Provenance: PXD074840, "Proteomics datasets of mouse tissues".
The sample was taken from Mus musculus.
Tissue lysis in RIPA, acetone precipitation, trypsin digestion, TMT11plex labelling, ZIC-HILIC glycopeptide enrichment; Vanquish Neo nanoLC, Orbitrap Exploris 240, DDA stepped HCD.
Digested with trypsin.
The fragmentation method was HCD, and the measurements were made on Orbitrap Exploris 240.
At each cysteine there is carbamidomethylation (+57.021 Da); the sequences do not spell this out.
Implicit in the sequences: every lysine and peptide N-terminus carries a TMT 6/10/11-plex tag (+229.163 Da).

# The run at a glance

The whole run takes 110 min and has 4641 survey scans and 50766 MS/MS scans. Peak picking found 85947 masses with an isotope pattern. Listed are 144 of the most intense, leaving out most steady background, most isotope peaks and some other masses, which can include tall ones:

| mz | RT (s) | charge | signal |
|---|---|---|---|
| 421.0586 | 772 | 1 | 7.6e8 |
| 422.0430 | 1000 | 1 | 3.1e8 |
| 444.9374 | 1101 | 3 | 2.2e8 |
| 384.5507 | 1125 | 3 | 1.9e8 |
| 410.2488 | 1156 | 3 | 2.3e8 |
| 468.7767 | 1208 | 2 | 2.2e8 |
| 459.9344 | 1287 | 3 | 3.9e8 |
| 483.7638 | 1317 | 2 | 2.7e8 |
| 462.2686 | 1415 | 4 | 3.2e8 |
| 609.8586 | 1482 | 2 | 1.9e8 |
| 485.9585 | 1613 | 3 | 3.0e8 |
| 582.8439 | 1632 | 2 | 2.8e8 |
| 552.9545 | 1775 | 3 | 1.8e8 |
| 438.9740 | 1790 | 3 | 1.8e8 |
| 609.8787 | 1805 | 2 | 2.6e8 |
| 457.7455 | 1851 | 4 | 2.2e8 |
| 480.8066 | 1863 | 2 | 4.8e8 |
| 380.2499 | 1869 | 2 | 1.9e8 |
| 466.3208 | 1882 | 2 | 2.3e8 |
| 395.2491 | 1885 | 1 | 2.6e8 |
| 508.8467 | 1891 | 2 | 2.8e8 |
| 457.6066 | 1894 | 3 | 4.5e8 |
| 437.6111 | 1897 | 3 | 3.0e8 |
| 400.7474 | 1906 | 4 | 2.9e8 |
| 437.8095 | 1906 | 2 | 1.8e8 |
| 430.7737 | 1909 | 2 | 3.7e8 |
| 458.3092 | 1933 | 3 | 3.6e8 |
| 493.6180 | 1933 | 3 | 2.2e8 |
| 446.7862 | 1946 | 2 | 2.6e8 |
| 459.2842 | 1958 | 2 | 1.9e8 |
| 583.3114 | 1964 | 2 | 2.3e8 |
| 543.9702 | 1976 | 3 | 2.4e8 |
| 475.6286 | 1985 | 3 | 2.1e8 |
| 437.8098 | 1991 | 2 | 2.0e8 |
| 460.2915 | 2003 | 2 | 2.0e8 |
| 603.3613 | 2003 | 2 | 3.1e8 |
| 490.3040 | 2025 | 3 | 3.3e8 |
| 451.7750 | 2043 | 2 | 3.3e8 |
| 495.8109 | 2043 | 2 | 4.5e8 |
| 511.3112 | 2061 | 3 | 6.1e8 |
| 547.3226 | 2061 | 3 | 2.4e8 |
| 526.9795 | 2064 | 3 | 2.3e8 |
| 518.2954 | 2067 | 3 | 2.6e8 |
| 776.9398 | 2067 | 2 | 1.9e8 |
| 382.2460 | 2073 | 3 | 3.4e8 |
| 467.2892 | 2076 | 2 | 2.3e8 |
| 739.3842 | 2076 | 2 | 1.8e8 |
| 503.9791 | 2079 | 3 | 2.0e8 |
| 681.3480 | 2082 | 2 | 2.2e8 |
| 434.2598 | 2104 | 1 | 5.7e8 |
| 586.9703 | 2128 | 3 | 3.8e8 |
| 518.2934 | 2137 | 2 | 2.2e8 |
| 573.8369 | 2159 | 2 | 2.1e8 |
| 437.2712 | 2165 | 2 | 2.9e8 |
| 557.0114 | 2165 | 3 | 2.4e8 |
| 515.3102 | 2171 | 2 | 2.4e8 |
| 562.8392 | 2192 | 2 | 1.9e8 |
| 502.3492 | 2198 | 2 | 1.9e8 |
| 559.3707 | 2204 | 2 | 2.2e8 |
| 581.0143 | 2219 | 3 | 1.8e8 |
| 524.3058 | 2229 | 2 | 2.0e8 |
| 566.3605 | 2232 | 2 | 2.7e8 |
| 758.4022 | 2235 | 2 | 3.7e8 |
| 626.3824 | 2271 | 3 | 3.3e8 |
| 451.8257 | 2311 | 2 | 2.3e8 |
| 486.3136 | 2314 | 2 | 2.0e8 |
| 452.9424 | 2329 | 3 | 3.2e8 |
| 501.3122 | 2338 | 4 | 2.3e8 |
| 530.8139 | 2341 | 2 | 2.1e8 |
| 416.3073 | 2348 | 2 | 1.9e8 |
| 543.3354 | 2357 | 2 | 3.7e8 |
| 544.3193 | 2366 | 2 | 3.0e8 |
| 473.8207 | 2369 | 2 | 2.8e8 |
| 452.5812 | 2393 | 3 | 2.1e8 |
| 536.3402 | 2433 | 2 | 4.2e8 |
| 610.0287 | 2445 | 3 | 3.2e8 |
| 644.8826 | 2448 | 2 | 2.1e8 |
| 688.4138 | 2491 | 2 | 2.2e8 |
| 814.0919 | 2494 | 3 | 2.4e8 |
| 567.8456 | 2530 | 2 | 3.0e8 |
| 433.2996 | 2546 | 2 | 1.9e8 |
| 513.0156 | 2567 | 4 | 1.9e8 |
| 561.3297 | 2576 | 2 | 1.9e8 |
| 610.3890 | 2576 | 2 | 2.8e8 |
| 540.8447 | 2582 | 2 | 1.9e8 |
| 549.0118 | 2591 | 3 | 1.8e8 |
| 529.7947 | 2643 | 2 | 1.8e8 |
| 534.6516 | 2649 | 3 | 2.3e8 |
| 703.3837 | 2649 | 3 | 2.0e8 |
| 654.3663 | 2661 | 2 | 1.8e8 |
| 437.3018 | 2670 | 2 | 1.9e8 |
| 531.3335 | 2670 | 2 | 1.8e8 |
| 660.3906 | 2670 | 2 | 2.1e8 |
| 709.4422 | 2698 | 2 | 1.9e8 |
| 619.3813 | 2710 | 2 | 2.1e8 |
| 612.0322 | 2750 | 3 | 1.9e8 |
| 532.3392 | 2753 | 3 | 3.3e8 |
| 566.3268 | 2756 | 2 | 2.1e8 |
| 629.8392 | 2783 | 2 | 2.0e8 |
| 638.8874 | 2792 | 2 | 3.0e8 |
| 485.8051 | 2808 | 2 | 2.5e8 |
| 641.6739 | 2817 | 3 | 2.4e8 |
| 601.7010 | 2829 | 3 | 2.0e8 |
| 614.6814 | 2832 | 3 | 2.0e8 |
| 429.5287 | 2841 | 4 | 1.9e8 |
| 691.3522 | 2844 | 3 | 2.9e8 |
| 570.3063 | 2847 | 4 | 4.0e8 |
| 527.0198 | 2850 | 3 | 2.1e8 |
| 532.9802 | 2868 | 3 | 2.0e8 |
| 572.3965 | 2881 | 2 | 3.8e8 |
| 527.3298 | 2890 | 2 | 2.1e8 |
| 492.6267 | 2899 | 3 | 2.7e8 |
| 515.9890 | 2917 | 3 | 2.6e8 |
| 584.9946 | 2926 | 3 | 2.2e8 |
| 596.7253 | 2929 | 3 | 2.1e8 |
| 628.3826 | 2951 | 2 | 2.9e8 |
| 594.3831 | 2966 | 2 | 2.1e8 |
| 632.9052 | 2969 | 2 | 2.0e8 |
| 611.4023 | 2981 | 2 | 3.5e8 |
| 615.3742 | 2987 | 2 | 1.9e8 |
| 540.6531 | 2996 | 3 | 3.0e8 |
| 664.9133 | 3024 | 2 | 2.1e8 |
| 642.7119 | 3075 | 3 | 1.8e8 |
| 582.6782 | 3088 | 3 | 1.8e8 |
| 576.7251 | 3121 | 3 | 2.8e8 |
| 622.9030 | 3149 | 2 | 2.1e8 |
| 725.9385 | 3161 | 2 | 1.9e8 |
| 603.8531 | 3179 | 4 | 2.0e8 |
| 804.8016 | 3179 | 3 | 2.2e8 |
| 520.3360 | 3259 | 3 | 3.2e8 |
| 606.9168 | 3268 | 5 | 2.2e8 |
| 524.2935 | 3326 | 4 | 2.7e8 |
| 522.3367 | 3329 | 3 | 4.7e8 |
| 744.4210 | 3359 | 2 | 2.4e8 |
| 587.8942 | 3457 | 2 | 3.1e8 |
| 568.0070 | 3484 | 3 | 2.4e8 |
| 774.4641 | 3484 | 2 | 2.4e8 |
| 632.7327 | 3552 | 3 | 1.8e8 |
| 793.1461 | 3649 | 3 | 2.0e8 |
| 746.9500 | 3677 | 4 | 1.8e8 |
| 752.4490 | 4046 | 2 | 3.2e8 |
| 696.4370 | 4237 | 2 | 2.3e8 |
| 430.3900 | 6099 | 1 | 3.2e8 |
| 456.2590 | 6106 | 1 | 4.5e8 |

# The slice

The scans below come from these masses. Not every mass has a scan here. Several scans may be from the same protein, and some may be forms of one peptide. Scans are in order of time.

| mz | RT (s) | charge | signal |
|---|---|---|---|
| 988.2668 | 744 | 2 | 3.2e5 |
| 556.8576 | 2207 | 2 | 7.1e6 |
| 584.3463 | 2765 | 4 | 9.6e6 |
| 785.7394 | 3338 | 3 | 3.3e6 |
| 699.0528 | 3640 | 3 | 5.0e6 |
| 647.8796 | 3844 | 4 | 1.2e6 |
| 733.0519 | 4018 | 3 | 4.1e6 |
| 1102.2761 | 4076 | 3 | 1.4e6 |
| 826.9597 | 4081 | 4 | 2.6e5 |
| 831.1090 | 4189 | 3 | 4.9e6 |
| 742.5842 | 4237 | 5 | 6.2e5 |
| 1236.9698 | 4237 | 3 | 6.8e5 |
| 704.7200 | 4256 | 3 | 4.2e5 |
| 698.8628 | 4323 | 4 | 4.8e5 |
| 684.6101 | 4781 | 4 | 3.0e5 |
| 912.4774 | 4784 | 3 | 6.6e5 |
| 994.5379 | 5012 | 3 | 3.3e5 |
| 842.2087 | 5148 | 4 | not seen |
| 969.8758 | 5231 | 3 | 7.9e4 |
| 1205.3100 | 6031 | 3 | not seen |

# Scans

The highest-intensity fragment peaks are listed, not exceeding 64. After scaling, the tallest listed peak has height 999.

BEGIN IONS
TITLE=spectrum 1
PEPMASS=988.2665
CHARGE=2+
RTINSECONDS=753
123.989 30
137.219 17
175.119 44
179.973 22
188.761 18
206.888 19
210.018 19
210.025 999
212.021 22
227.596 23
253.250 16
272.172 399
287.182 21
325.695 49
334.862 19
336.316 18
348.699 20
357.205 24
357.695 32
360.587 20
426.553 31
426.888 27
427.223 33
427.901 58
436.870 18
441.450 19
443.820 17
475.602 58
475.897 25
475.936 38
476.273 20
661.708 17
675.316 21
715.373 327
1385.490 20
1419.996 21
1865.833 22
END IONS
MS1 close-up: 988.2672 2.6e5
Candidate peptides: unidentified

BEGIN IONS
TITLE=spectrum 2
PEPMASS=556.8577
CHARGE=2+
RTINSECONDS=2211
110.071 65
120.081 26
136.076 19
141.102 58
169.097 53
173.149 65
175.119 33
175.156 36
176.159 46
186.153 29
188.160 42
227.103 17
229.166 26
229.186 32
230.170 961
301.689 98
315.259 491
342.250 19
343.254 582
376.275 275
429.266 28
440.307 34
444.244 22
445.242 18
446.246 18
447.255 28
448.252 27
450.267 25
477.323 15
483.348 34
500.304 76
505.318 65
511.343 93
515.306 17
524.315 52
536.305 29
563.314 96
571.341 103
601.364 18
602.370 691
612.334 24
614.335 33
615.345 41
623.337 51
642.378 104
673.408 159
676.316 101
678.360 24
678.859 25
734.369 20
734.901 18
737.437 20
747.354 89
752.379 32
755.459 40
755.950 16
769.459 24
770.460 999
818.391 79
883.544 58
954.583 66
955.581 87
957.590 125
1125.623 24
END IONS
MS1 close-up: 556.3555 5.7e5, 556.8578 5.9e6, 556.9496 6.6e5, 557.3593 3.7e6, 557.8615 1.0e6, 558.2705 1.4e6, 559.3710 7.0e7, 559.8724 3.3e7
Candidate peptides: no confident match
A peptide near this m/z would explain some peaks: AEMDAAVESCK (3+, m/z 556.95): y1 376.275, y2 536.305, y3 623.337, b4 676.316, b5 747.354, y4 752.379, b6 818.391

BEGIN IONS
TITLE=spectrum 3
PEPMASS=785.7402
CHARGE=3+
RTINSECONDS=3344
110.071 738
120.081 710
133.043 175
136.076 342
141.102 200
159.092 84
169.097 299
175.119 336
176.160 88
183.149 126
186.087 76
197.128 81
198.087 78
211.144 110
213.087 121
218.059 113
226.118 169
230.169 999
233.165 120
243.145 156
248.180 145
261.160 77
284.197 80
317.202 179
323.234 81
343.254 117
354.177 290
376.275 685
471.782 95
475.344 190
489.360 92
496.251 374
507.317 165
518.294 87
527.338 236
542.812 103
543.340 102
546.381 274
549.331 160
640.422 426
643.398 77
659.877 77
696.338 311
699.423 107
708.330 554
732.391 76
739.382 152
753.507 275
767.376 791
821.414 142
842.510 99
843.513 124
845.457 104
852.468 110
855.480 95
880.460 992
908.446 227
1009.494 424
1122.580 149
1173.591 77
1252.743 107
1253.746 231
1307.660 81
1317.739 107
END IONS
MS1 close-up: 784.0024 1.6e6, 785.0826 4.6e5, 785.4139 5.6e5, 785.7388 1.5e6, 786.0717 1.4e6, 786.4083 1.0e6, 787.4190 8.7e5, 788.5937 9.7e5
Candidate peptides: {"YESSALPAGQLTSLPDYASR": 0.99}
Source protein: Heat shock protein 75 kDa, mitochondrial (Trap1, Q9CQN1)
Peak annotations:
230.169	whole tag
880.460	b6
767.376	b5
708.330	y6
1009.494	y9
496.251	y4
136.076	immonium Y
175.119	y1
696.338	b4
354.177	int(PAGQ)
908.446	y8
226.118	int(PAG)
739.382	a5
1122.580	y10
821.414	y7
852.468	a6
1307.660	y12

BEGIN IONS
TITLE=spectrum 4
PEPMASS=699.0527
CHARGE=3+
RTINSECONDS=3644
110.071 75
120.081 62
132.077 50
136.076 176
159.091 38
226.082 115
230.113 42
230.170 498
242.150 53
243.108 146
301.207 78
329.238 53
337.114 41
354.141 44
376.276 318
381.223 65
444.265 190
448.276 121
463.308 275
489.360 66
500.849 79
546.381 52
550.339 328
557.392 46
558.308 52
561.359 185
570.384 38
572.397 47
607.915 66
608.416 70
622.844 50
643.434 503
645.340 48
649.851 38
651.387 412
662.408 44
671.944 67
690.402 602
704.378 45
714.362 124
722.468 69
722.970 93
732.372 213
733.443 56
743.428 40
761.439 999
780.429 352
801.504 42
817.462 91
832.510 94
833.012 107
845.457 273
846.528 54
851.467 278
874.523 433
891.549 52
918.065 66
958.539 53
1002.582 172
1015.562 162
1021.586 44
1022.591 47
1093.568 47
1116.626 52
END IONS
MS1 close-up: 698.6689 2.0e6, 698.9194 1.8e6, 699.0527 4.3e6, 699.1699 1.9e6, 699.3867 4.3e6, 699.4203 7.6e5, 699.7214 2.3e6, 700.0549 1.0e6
Candidate peptides: {"AFLEALQNQAETSSK": 0.99}
Source protein: Heat shock protein 75 kDa, mitochondrial (Trap1, Q9CQN1)
Peak annotations:
761.439	b5
690.402	b4
230.170	whole tag
874.523	b6
651.387	y4
780.429	y5
550.339	y3
376.276	y1
851.467	y6
463.308	y2
561.359	b3
1002.582	b7
243.108	int(QN)
448.276	b2
301.207	b1
120.081	immonium F
733.443	a5
846.528	a6
242.150	int(LQ)
1116.626	b8
1093.568	y8
662.408	a4
743.428	b5-H2O

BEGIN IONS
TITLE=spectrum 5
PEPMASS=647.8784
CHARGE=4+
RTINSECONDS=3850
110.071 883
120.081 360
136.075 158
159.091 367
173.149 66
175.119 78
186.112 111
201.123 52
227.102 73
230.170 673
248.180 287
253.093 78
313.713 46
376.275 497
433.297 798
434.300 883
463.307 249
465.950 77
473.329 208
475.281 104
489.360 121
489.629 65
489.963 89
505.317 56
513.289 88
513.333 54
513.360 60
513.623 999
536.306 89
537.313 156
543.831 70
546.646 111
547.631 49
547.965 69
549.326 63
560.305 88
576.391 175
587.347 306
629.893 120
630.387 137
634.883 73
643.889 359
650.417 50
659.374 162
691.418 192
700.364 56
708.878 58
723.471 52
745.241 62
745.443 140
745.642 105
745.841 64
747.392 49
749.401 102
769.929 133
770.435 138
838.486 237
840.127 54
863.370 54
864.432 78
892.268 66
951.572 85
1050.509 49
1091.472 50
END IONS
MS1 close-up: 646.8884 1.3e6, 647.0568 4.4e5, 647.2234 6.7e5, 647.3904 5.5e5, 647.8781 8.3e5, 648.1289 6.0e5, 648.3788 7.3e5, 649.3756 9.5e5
Candidate peptides: {"KLEEQSLHDVLFDLSK": 0.99}
Source protein: Phospholipid-transporting ATPase IH (Atp11a, P98197)
Peak annotations:
513.623	b9^3+
110.071	immonium H
230.170	whole tag
376.275	y1
120.081	immonium F
643.889	b7^2+
587.347	b6^2+
463.307	y2
838.486	y5
691.418	y4
576.391	y3
770.435	b9^2+ isotope
769.929	b9^2+
546.646	b10^3+
475.281	b8^3+
951.572	y6
253.093	int(HD)
634.883	b7-H2O^2+
543.831	b5^2+
201.123	int(SL)

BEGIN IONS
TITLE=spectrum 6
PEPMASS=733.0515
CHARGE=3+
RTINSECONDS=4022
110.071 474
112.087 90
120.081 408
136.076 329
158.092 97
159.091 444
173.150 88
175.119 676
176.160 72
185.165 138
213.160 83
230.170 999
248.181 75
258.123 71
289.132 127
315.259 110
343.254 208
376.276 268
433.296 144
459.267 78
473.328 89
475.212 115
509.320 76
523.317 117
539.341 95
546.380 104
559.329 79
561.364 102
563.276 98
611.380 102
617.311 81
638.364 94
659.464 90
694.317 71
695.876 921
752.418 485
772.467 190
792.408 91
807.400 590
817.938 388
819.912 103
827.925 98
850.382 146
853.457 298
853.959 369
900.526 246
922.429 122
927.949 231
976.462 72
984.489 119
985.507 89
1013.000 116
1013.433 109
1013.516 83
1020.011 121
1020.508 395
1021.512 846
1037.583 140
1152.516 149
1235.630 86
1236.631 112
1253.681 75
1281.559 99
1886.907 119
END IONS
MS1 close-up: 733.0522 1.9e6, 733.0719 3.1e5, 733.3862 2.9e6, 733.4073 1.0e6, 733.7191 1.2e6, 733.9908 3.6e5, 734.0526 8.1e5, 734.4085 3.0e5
Candidate peptides: {"LSEKETEDLMAWMR": 0.99}
Source protein: Heat shock protein 75 kDa, mitochondrial (Trap1, Q9CQN1)
Peak annotations:
230.170	whole tag
695.876	b8^2+
175.119	y1
807.400	y6
752.418	b9^2+
159.091	immonium W
817.938	b10^2+
853.959	b11^2+ isotope
853.457	b11^2+
927.949	y13^2+
343.254	b1
1152.516	y9
289.132	y2-NH3
922.429	y7
523.317	b5^2+
475.212	y3-NH3
315.259	a1
819.912	y11^2+
1281.559	y10
563.276	y4
158.092	y1-NH3
638.364	b7^2+
112.087	immonium R-NH3
559.329	b3
694.317	y5
258.123	int(AW)

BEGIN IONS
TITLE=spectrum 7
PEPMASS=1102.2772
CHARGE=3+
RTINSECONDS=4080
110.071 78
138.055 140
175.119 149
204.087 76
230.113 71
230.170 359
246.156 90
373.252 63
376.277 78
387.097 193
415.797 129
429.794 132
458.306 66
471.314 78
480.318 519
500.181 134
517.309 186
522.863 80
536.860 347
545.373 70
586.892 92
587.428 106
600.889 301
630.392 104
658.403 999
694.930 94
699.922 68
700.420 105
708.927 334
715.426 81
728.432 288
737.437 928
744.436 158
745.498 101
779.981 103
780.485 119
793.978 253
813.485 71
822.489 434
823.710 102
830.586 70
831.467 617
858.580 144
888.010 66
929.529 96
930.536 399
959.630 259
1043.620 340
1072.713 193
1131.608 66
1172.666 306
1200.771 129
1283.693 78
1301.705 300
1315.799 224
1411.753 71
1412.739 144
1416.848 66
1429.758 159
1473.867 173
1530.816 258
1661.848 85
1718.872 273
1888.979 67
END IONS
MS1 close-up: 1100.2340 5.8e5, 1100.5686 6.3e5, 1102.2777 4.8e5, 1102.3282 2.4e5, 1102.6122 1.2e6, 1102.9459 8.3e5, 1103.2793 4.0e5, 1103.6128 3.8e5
Candidate peptides: {"KGTITIQDTGIGMTQEELVSNLGTIAR": 0.99}
Source protein: Heat shock protein 75 kDa, mitochondrial (Trap1, Q9CQN1)
Peak annotations:
658.403	b8^2+
737.437	b10^2+
831.467	y8
480.318	b5^2+
822.489	b12^2+
930.536	y9
230.170	whole tag
536.860	b6^2+
1043.620	y10
708.927	b9^2+
1172.666	y11
600.889	b7^2+
1301.705	y12
728.432	b10-H2O^2+
1718.872	y16
959.630	b5
1530.816	y14
793.978	b11^2+
1315.799	b8
1072.713	b6
517.309	y5
1473.867	b10
1429.758	y13
744.436	y7
175.119	y1
858.580	b4
1412.739	y13-NH3
429.794	b4^2+
1200.771	b7
587.428	b1
700.420	b9-H2O^2+ isotope
630.392	y6
745.498	b3
929.529	b14-H2O^2+
246.156	y2
1661.848	y15
1283.693	y12-H2O
471.314	b5-H2O^2+
1411.753	y13-H2O
230.113	int(TQ)
813.485	b12-H2O^2+
830.586	a4
699.922	b9-H2O^2+
1888.979	y18
1131.608	b17^2+
1416.848	b9
888.010	b13^2+
373.252	b3^2+

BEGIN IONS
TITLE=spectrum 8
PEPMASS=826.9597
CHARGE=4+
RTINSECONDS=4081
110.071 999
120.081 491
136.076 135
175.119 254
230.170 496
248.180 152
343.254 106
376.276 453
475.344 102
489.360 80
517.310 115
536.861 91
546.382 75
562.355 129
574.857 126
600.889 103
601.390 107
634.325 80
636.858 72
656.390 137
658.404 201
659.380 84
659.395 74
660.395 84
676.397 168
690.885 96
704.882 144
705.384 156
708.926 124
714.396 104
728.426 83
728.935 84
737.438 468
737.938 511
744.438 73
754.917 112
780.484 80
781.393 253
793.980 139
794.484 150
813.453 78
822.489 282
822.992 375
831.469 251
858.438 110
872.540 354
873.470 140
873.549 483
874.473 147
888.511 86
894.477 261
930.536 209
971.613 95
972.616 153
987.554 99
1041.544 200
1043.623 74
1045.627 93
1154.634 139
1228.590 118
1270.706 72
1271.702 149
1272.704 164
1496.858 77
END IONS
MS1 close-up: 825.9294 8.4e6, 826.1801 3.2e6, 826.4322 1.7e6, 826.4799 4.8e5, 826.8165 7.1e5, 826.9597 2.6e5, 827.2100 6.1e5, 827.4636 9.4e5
Same neutral mass as scan 7, in a different charge state and at about the same time. Shared peaks include scan 7's b11^2+, b12^2+, y1, y5, y7, y8, y9 and y10.
Candidate peptides: {"KGTITIQDTGIGMTQEELVSNLGTIAR": 0.99}
Source protein: Heat shock protein 75 kDa, mitochondrial (Trap1, Q9CQN1)
Peak annotations:
737.938	b10^2+ isotope
230.170	whole tag
737.438	b10^2+
822.992	b12^2+ isotope
822.489	b12^2+
175.119	y1
831.469	y8
930.536	y9
658.404	b8^2+
794.484	b11^2+ isotope
793.980	b11^2+
708.926	b9^2+
517.310	y5
601.390	b7^2+ isotope
600.889	b7^2+
536.861	b6^2+
728.426	b10-H2O^2+
813.453	y8-H2O
1043.623	y10
744.438	y7
Looks chimeric with: SDTTFLFLVGQDDHNWK (3+, m/z 827.77): y1 376.276, y2 562.355, b4 634.325, y3 676.397, b5 781.393, b6 894.477, b7 1041.544, b8 1154.634, y8 1228.590

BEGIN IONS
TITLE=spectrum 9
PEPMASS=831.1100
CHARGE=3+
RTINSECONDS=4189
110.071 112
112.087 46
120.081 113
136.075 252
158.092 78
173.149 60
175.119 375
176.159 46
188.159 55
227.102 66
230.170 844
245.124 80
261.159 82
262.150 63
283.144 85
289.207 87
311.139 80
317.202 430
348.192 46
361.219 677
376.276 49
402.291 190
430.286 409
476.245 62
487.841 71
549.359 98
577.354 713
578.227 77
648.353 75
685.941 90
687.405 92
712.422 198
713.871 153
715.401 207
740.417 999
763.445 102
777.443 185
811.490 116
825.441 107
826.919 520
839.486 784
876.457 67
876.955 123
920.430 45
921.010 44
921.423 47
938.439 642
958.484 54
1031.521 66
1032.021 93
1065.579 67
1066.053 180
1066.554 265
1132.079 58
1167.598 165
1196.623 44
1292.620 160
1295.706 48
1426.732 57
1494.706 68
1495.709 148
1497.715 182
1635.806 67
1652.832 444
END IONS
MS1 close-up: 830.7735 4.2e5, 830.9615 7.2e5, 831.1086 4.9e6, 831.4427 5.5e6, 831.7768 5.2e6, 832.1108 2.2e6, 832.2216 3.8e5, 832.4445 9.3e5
Candidate peptides: {"SIFYVPEMKPSMFDVSR": 0.99}
Source protein: Heat shock protein 75 kDa, mitochondrial (Trap1, Q9CQN1)
Peak annotations:
740.417	b4
230.170	whole tag
839.486	b5
577.354	b3
361.219	y3
938.439	y8
826.919	y12^2+
1652.832	y12
317.202	b1
430.286	b2
175.119	y1
1066.554	b14^2+ isotope
136.075	immonium Y
715.401	int(PEMK)
712.422	a4
402.291	a2
777.443	b9^2+
1066.053	b14^2+
713.871	y10^2+
876.955	y13^2+ isotope
811.490	a5
120.081	immonium F
549.359	a3
1032.021	y15^2+ isotope
289.207	a1
283.144	int(FY-CO)
261.159	int(IF)
245.124	y2-NH3
311.139	int(FY)
158.092	y1-NH3
578.227	int(PSMFD)
648.353	y9^2+
1635.806	y12-NH3
1065.579	b7
876.457	y13^2+
227.102	int(PE)
1031.521	y15^2+
262.150	y2
476.245	y4
1426.732	y10
1295.706	y9
112.087	immonium R-NH3
920.430	y8-H2O
1196.623	b8

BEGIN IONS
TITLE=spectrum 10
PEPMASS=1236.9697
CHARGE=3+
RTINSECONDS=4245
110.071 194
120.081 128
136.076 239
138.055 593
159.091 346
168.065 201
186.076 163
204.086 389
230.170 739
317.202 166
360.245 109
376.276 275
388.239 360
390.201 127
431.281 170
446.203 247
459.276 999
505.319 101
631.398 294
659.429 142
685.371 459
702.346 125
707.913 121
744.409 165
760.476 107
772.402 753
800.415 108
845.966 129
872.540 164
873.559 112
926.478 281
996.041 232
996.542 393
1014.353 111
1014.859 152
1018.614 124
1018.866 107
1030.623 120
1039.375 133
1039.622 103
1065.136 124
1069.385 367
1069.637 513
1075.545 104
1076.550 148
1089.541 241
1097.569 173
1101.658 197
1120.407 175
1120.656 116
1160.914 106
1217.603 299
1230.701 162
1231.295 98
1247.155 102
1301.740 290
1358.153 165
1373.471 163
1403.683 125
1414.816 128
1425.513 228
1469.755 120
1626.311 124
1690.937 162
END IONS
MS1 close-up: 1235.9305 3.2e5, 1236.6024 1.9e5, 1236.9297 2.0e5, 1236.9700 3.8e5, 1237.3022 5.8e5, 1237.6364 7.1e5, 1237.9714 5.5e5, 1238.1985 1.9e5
Candidate peptides: {"SAAPESPGYQWLSDGSGVFEIAEASGVRPGTK": 0.99}
Source protein: Heat shock protein 75 kDa, mitochondrial (Trap1, Q9CQN1)
Peak annotations:
459.276	b3
772.402	b6
230.170	whole tag
685.371	b5
996.542	y18^2+ isotope
388.239	b2
159.091	immonium W
1217.603	b10
631.398	y4
1301.740	y11
926.478	b8
376.276	y1
446.203	int(PGYQ)
1089.541	b9
136.076	immonium Y
996.041	y18^2+
1101.658	y9
431.281	a3
317.202	b1
744.409	a6
1230.701	y10
1690.937	y14
845.966	y14^2+
120.081	immonium F
1414.816	y12
390.201	int(FEI)
1403.683	b11
707.913	y12^2+
1030.623	y8
360.245	a2
1231.295	parent-NH3^3+

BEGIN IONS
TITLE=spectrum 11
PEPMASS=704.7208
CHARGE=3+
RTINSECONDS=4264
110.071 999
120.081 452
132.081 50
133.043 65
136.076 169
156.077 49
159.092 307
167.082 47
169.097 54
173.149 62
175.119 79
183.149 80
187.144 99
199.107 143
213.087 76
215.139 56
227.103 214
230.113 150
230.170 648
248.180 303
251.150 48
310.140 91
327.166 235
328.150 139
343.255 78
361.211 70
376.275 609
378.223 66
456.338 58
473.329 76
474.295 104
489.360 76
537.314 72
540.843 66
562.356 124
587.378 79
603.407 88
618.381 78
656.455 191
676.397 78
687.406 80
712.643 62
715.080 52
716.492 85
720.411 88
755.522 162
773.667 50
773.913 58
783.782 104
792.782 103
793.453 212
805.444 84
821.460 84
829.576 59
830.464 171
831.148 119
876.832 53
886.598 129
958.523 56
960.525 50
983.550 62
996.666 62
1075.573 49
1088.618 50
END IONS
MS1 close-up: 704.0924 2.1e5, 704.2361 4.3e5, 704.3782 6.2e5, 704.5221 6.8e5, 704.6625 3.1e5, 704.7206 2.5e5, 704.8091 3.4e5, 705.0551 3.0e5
Candidate peptides: {"MAIVADHLGLSWTELAR": 0.55}
Source protein: Ankyrin-3 (Ank3, G5E8K5), if the peptide is right
Peak annotations:
110.071	immonium H
230.170	whole tag
159.092	immonium W
830.464	b6
175.119	y1
361.211	b1
960.525	b16-H2O^2+

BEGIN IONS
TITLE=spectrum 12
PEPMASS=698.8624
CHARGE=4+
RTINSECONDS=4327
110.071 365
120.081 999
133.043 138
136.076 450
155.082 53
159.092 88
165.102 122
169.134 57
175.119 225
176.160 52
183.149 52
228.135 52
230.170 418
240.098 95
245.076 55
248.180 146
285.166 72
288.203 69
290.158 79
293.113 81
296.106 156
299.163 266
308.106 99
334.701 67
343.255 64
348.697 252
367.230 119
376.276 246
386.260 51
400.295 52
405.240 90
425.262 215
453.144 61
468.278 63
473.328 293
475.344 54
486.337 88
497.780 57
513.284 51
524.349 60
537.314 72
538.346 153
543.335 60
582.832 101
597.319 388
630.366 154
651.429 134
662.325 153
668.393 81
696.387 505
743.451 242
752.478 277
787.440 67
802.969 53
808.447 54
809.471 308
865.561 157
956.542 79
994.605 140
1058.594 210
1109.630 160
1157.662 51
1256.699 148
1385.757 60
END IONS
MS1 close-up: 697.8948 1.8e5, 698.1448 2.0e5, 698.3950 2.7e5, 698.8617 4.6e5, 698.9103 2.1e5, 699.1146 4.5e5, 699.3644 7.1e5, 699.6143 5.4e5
Candidate peptides: {"HTEVLFCYEQFDELTLLHLR": 0.99}
Source protein: Heat shock protein 75 kDa, mitochondrial (Trap1, Q9CQN1)
Peak annotations:
120.081	immonium F
696.387	b4
136.076	immonium Y
230.170	whole tag
597.319	b3
110.071	immonium H
809.471	b5
752.478	y6
299.163	b3^2+
348.697	b4^2+
175.119	y1
425.262	y3
1109.630	y9
865.561	y7
538.346	y4
1256.699	y10
994.605	y8
133.043	immonium C(cam)
651.429	y5
367.230	b1
308.106	int(FC)
405.240	b5^2+
293.113	int(YE)
668.393	a4
290.158	b3-H2O^2+
956.542	b6
288.203	y2
468.278	b2
453.144	int(CYE)
245.076	int(DE)

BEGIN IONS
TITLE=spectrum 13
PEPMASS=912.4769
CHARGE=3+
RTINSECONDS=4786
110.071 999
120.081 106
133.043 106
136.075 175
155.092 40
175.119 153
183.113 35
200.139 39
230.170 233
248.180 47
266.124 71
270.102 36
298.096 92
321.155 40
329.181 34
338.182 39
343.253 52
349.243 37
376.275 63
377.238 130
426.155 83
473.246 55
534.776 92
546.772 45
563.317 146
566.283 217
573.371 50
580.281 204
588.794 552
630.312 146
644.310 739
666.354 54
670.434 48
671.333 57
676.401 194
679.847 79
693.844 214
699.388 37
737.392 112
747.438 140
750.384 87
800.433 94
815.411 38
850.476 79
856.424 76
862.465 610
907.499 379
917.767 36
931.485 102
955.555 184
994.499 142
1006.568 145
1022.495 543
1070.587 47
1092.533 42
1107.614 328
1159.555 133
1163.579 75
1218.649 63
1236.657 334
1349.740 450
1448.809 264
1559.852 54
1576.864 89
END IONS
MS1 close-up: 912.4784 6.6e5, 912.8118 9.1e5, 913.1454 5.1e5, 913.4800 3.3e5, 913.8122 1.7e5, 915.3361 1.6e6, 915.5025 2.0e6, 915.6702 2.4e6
Candidate peptides: {"FWLADCHQVLETVGLASQLYR": 0.99}
Source protein: Ankyrin-3 (Ank3, G5E8K5)
Peak annotations:
110.071	immonium H
644.310	b8^2+
862.465	b5
1022.495	b6
1349.740	y12
907.499	y8
1236.657	y11
1107.614	y10
1448.809	y13
230.170	whole tag
693.844	b9^2+
580.281	b7^2+
676.401	b3
136.075	immonium Y
175.119	y1
563.317	b2
1006.568	y9
994.499	a6
747.438	b4
1159.555	b7
377.238	b1
737.392	y6
120.081	immonium F
133.043	immonium C(cam)
298.096	int(CH)
1576.864	y14
750.384	b10^2+
426.155	int(CHQ)
850.476	y7
856.424	b12-H2O^2+
266.124	int(HQ)
1218.649	y11-H2O
666.354	y5
1559.852	y14-NH3
321.155	y2-NH3
338.182	y2
349.243	a1
270.102	int(CH-CO)
329.181	int(SQL)

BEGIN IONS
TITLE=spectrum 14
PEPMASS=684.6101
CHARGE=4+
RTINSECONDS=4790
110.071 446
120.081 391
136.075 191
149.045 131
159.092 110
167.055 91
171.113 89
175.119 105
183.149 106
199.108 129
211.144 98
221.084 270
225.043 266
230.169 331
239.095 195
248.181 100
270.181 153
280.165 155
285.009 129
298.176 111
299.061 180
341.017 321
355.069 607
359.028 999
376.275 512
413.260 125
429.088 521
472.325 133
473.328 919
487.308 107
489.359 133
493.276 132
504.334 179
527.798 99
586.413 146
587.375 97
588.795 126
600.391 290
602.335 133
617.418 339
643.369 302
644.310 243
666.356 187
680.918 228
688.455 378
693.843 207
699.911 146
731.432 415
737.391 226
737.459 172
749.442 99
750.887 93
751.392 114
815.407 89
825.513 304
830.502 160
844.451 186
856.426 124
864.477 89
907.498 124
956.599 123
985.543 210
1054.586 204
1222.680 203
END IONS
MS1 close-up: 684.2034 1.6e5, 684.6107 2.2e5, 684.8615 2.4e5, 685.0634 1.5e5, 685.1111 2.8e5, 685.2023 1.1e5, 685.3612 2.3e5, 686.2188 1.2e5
Same neutral mass as scan 13, in a different charge state and at about the same time. The peaks in common include that scan's b8^2+, b9^2+, y1, y5, y6 and y8.
Candidate peptides: {"FWLADCHQVLETVGLASQLYR": 0.90}
Source protein: Ankyrin-3 (Ank3, G5E8K5)
Peak annotations:
110.071	immonium H
120.081	immonium F
230.169	whole tag
644.310	b8^2+
737.391	y6
693.843	b9^2+
136.075	immonium Y
666.356	y5
844.451	b5-H2O
907.498	y8
856.426	b12-H2O^2+
159.092	immonium W
175.119	y1

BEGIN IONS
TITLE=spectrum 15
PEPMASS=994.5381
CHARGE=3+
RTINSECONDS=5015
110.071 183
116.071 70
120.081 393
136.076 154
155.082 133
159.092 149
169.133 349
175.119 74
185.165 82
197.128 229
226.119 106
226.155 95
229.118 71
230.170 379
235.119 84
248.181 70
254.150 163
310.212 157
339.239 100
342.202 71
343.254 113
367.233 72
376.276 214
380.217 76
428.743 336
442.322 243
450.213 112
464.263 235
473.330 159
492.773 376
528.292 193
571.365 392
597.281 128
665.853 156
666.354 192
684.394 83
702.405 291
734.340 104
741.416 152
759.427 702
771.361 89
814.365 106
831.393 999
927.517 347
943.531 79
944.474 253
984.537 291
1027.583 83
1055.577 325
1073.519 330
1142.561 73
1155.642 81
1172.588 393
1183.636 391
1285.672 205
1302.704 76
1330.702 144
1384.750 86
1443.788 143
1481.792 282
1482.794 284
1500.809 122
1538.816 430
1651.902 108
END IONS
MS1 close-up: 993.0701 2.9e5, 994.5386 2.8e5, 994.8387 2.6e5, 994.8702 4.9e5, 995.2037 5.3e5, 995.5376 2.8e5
Candidate peptides: {"LVEMGPAGAQFLGPVIVEIPHFGSMR": 0.99}
Source protein: Ankyrin-3 (Ank3, G5E8K5)
Peak annotations:
831.393	y7
759.427	b5
1538.816	y14
120.081	immonium F
1172.588	y10
571.365	b3
1183.636	b10
230.170	whole tag
169.133	int(PV-CO)
927.517	b7
1073.519	y9
1055.577	b9
702.405	b4
984.537	b8
1482.794	b13-H2O
1481.792	y13
944.474	y8
442.322	b2
197.128	int(PV)
1285.672	y11
110.071	immonium H
254.150	int(GPV)
310.212	int(PVI)
741.416	b5-H2O
1330.702	b11
1443.788	b12
155.082	int(GP)
597.281	y5
1500.809	b13
343.254	b1
450.213	y4
1651.902	y15
814.365	y7-NH3
226.119	int(GPA)
734.340	y6
1384.750	y12
235.119	int(PH)
684.394	b4-H2O
1027.583	a9
1155.642	a10
1302.704	a11
175.119	y1
367.233	int(LGPV)
229.118	int(VE)
342.202	int(IVE)

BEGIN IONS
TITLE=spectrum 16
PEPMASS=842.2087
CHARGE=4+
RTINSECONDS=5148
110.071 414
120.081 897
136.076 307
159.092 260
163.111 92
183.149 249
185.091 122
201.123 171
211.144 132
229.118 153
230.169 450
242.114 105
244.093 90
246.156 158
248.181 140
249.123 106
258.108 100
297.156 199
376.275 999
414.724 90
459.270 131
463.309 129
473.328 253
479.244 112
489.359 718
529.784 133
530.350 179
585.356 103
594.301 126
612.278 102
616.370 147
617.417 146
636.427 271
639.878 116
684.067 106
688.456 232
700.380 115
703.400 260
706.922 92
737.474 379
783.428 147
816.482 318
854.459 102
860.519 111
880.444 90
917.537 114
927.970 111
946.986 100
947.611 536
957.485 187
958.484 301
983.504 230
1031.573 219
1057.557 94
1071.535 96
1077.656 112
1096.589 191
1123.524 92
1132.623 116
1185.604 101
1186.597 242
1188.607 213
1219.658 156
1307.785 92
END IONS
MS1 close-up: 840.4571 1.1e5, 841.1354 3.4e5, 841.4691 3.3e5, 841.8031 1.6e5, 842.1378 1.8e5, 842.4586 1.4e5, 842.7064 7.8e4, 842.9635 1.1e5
Candidate peptides: {"LLCSITGGTSPAQWEDITGTTPLTFIK": 0.99}
Source protein: Ankyrin-3 (Ank3, G5E8K5)
Peak annotations:
376.275	y1
120.081	immonium F
489.359	y2
947.611	y6
230.169	whole tag
737.474	y4
816.482	b5
636.427	y3
159.092	immonium W
703.400	b4
183.149	int(PL-CO)
1031.573	b8
297.156	int(PAQ)
201.123	int(SI)
1219.658	b10
229.118	int(DI)
616.370	b3
211.144	int(PL)
185.091	int(SP)
1132.623	b9
917.537	b6
249.123	int(TF)
612.278	int(PAQWE)
1307.785	y10

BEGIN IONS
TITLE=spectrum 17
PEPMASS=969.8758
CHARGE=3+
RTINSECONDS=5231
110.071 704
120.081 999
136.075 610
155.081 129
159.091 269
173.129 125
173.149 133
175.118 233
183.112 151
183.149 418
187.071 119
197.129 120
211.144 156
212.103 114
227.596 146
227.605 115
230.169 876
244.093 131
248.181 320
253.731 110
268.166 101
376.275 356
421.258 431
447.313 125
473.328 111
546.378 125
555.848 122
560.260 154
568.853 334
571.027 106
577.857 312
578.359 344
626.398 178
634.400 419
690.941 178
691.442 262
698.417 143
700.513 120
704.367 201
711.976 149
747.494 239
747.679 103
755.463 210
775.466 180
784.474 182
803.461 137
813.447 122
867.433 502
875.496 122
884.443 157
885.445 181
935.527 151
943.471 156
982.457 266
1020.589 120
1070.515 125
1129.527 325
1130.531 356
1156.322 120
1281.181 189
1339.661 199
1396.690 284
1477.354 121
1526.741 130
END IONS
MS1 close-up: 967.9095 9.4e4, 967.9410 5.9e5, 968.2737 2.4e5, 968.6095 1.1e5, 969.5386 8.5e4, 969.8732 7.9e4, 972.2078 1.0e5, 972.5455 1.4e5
Candidate peptides: {"INRIDIVTLLEGPIFDYGNISGTR isolated at M+2": 0.90}
Source protein: Ankyrin-3 (Ank3, G5E8K5)
Peak annotations:
120.081	immonium F
230.169	whole tag
136.075	immonium Y
867.433	y8
421.258	b5^2+
634.400	b9^2+
1130.531	y10 isotope
578.359	b8^2+ isotope
568.853	b8-H2O^2+
1129.527	y10
577.857	b8^2+
1396.690	y13
982.457	y9
691.442	b10^2+ isotope
175.118	y1
755.463	b11^2+
704.367	y7
1339.661	y12
775.466	b12-NH3^2+
690.941	b10^2+
268.166	int(GPI)

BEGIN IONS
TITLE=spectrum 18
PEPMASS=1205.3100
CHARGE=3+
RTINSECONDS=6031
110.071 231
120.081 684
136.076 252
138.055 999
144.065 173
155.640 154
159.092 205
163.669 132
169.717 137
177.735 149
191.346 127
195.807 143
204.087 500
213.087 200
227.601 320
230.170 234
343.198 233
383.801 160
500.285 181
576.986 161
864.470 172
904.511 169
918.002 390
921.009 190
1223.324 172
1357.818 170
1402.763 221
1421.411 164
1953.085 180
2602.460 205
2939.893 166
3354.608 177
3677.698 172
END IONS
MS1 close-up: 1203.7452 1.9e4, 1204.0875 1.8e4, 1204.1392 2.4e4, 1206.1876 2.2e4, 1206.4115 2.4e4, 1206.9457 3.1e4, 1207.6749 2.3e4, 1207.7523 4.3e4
Candidate peptides: unassigned

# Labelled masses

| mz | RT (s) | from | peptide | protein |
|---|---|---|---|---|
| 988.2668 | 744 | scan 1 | no label | - |
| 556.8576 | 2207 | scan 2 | no label | - |
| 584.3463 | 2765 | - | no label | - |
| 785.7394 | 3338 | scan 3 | YESSALPAGQLTSLPDYASR | Trap1 |
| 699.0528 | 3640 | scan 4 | AFLEALQNQAETSSK | Trap1 |
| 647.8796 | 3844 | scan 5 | KLEEQSLHDVLFDLSK | Atp11a |
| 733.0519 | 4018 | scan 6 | LSEKETEDLMAWMR | Trap1 |
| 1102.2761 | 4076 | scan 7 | KGTITIQDTGIGMTQEELVSNLGTIAR | Trap1 |
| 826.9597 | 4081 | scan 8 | KGTITIQDTGIGMTQEELVSNLGTIAR | Trap1 |
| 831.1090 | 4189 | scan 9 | SIFYVPEMKPSMFDVSR | Trap1 |
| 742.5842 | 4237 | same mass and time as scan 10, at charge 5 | SAAPESPGYQWLSDGSGVFEIAEASGVRPGTK | Trap1 |
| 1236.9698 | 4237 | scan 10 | SAAPESPGYQWLSDGSGVFEIAEASGVRPGTK | Trap1 |
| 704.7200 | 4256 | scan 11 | MAIVADHLGLSWTELAR (uncertain) | Ank3, if the peptide is right |
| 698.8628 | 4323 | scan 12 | HTEVLFCYEQFDELTLLHLR | Trap1 |
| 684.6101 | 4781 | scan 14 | FWLADCHQVLETVGLASQLYR | Ank3 |
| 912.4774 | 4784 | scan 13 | FWLADCHQVLETVGLASQLYR | Ank3 |
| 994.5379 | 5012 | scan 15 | LVEMGPAGAQFLGPVIVEIPHFGSMR | Ank3 |
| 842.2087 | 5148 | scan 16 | LLCSITGGTSPAQWEDITGTTPLTFIK | Ank3 |
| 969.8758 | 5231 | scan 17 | INRIDIVTLLEGPIFDYGNISGTR isolated at M+2 | Ank3 |
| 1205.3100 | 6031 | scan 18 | no label | - |

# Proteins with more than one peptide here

- Scans 3, 4, 6, 7, 8, 9, 10 and 12: 7 peptides of Heat shock protein 75 kDa, mitochondrial (Trap1, Q9CQN1). These scans cover residues 153-179, 184-198, 223-254, 343-359, 472-491, 523-542 and 576-589 of its 706 residues.
- Scans 13, 14, 15, 16 and 17: 4 peptides of Ankyrin-3 (Ank3, G5E8K5). These scans cover residues 1047-1072, 1245-1271, 1284-1304 and 1549-1572 of its 1961 residues. Scan 11 may belong here too.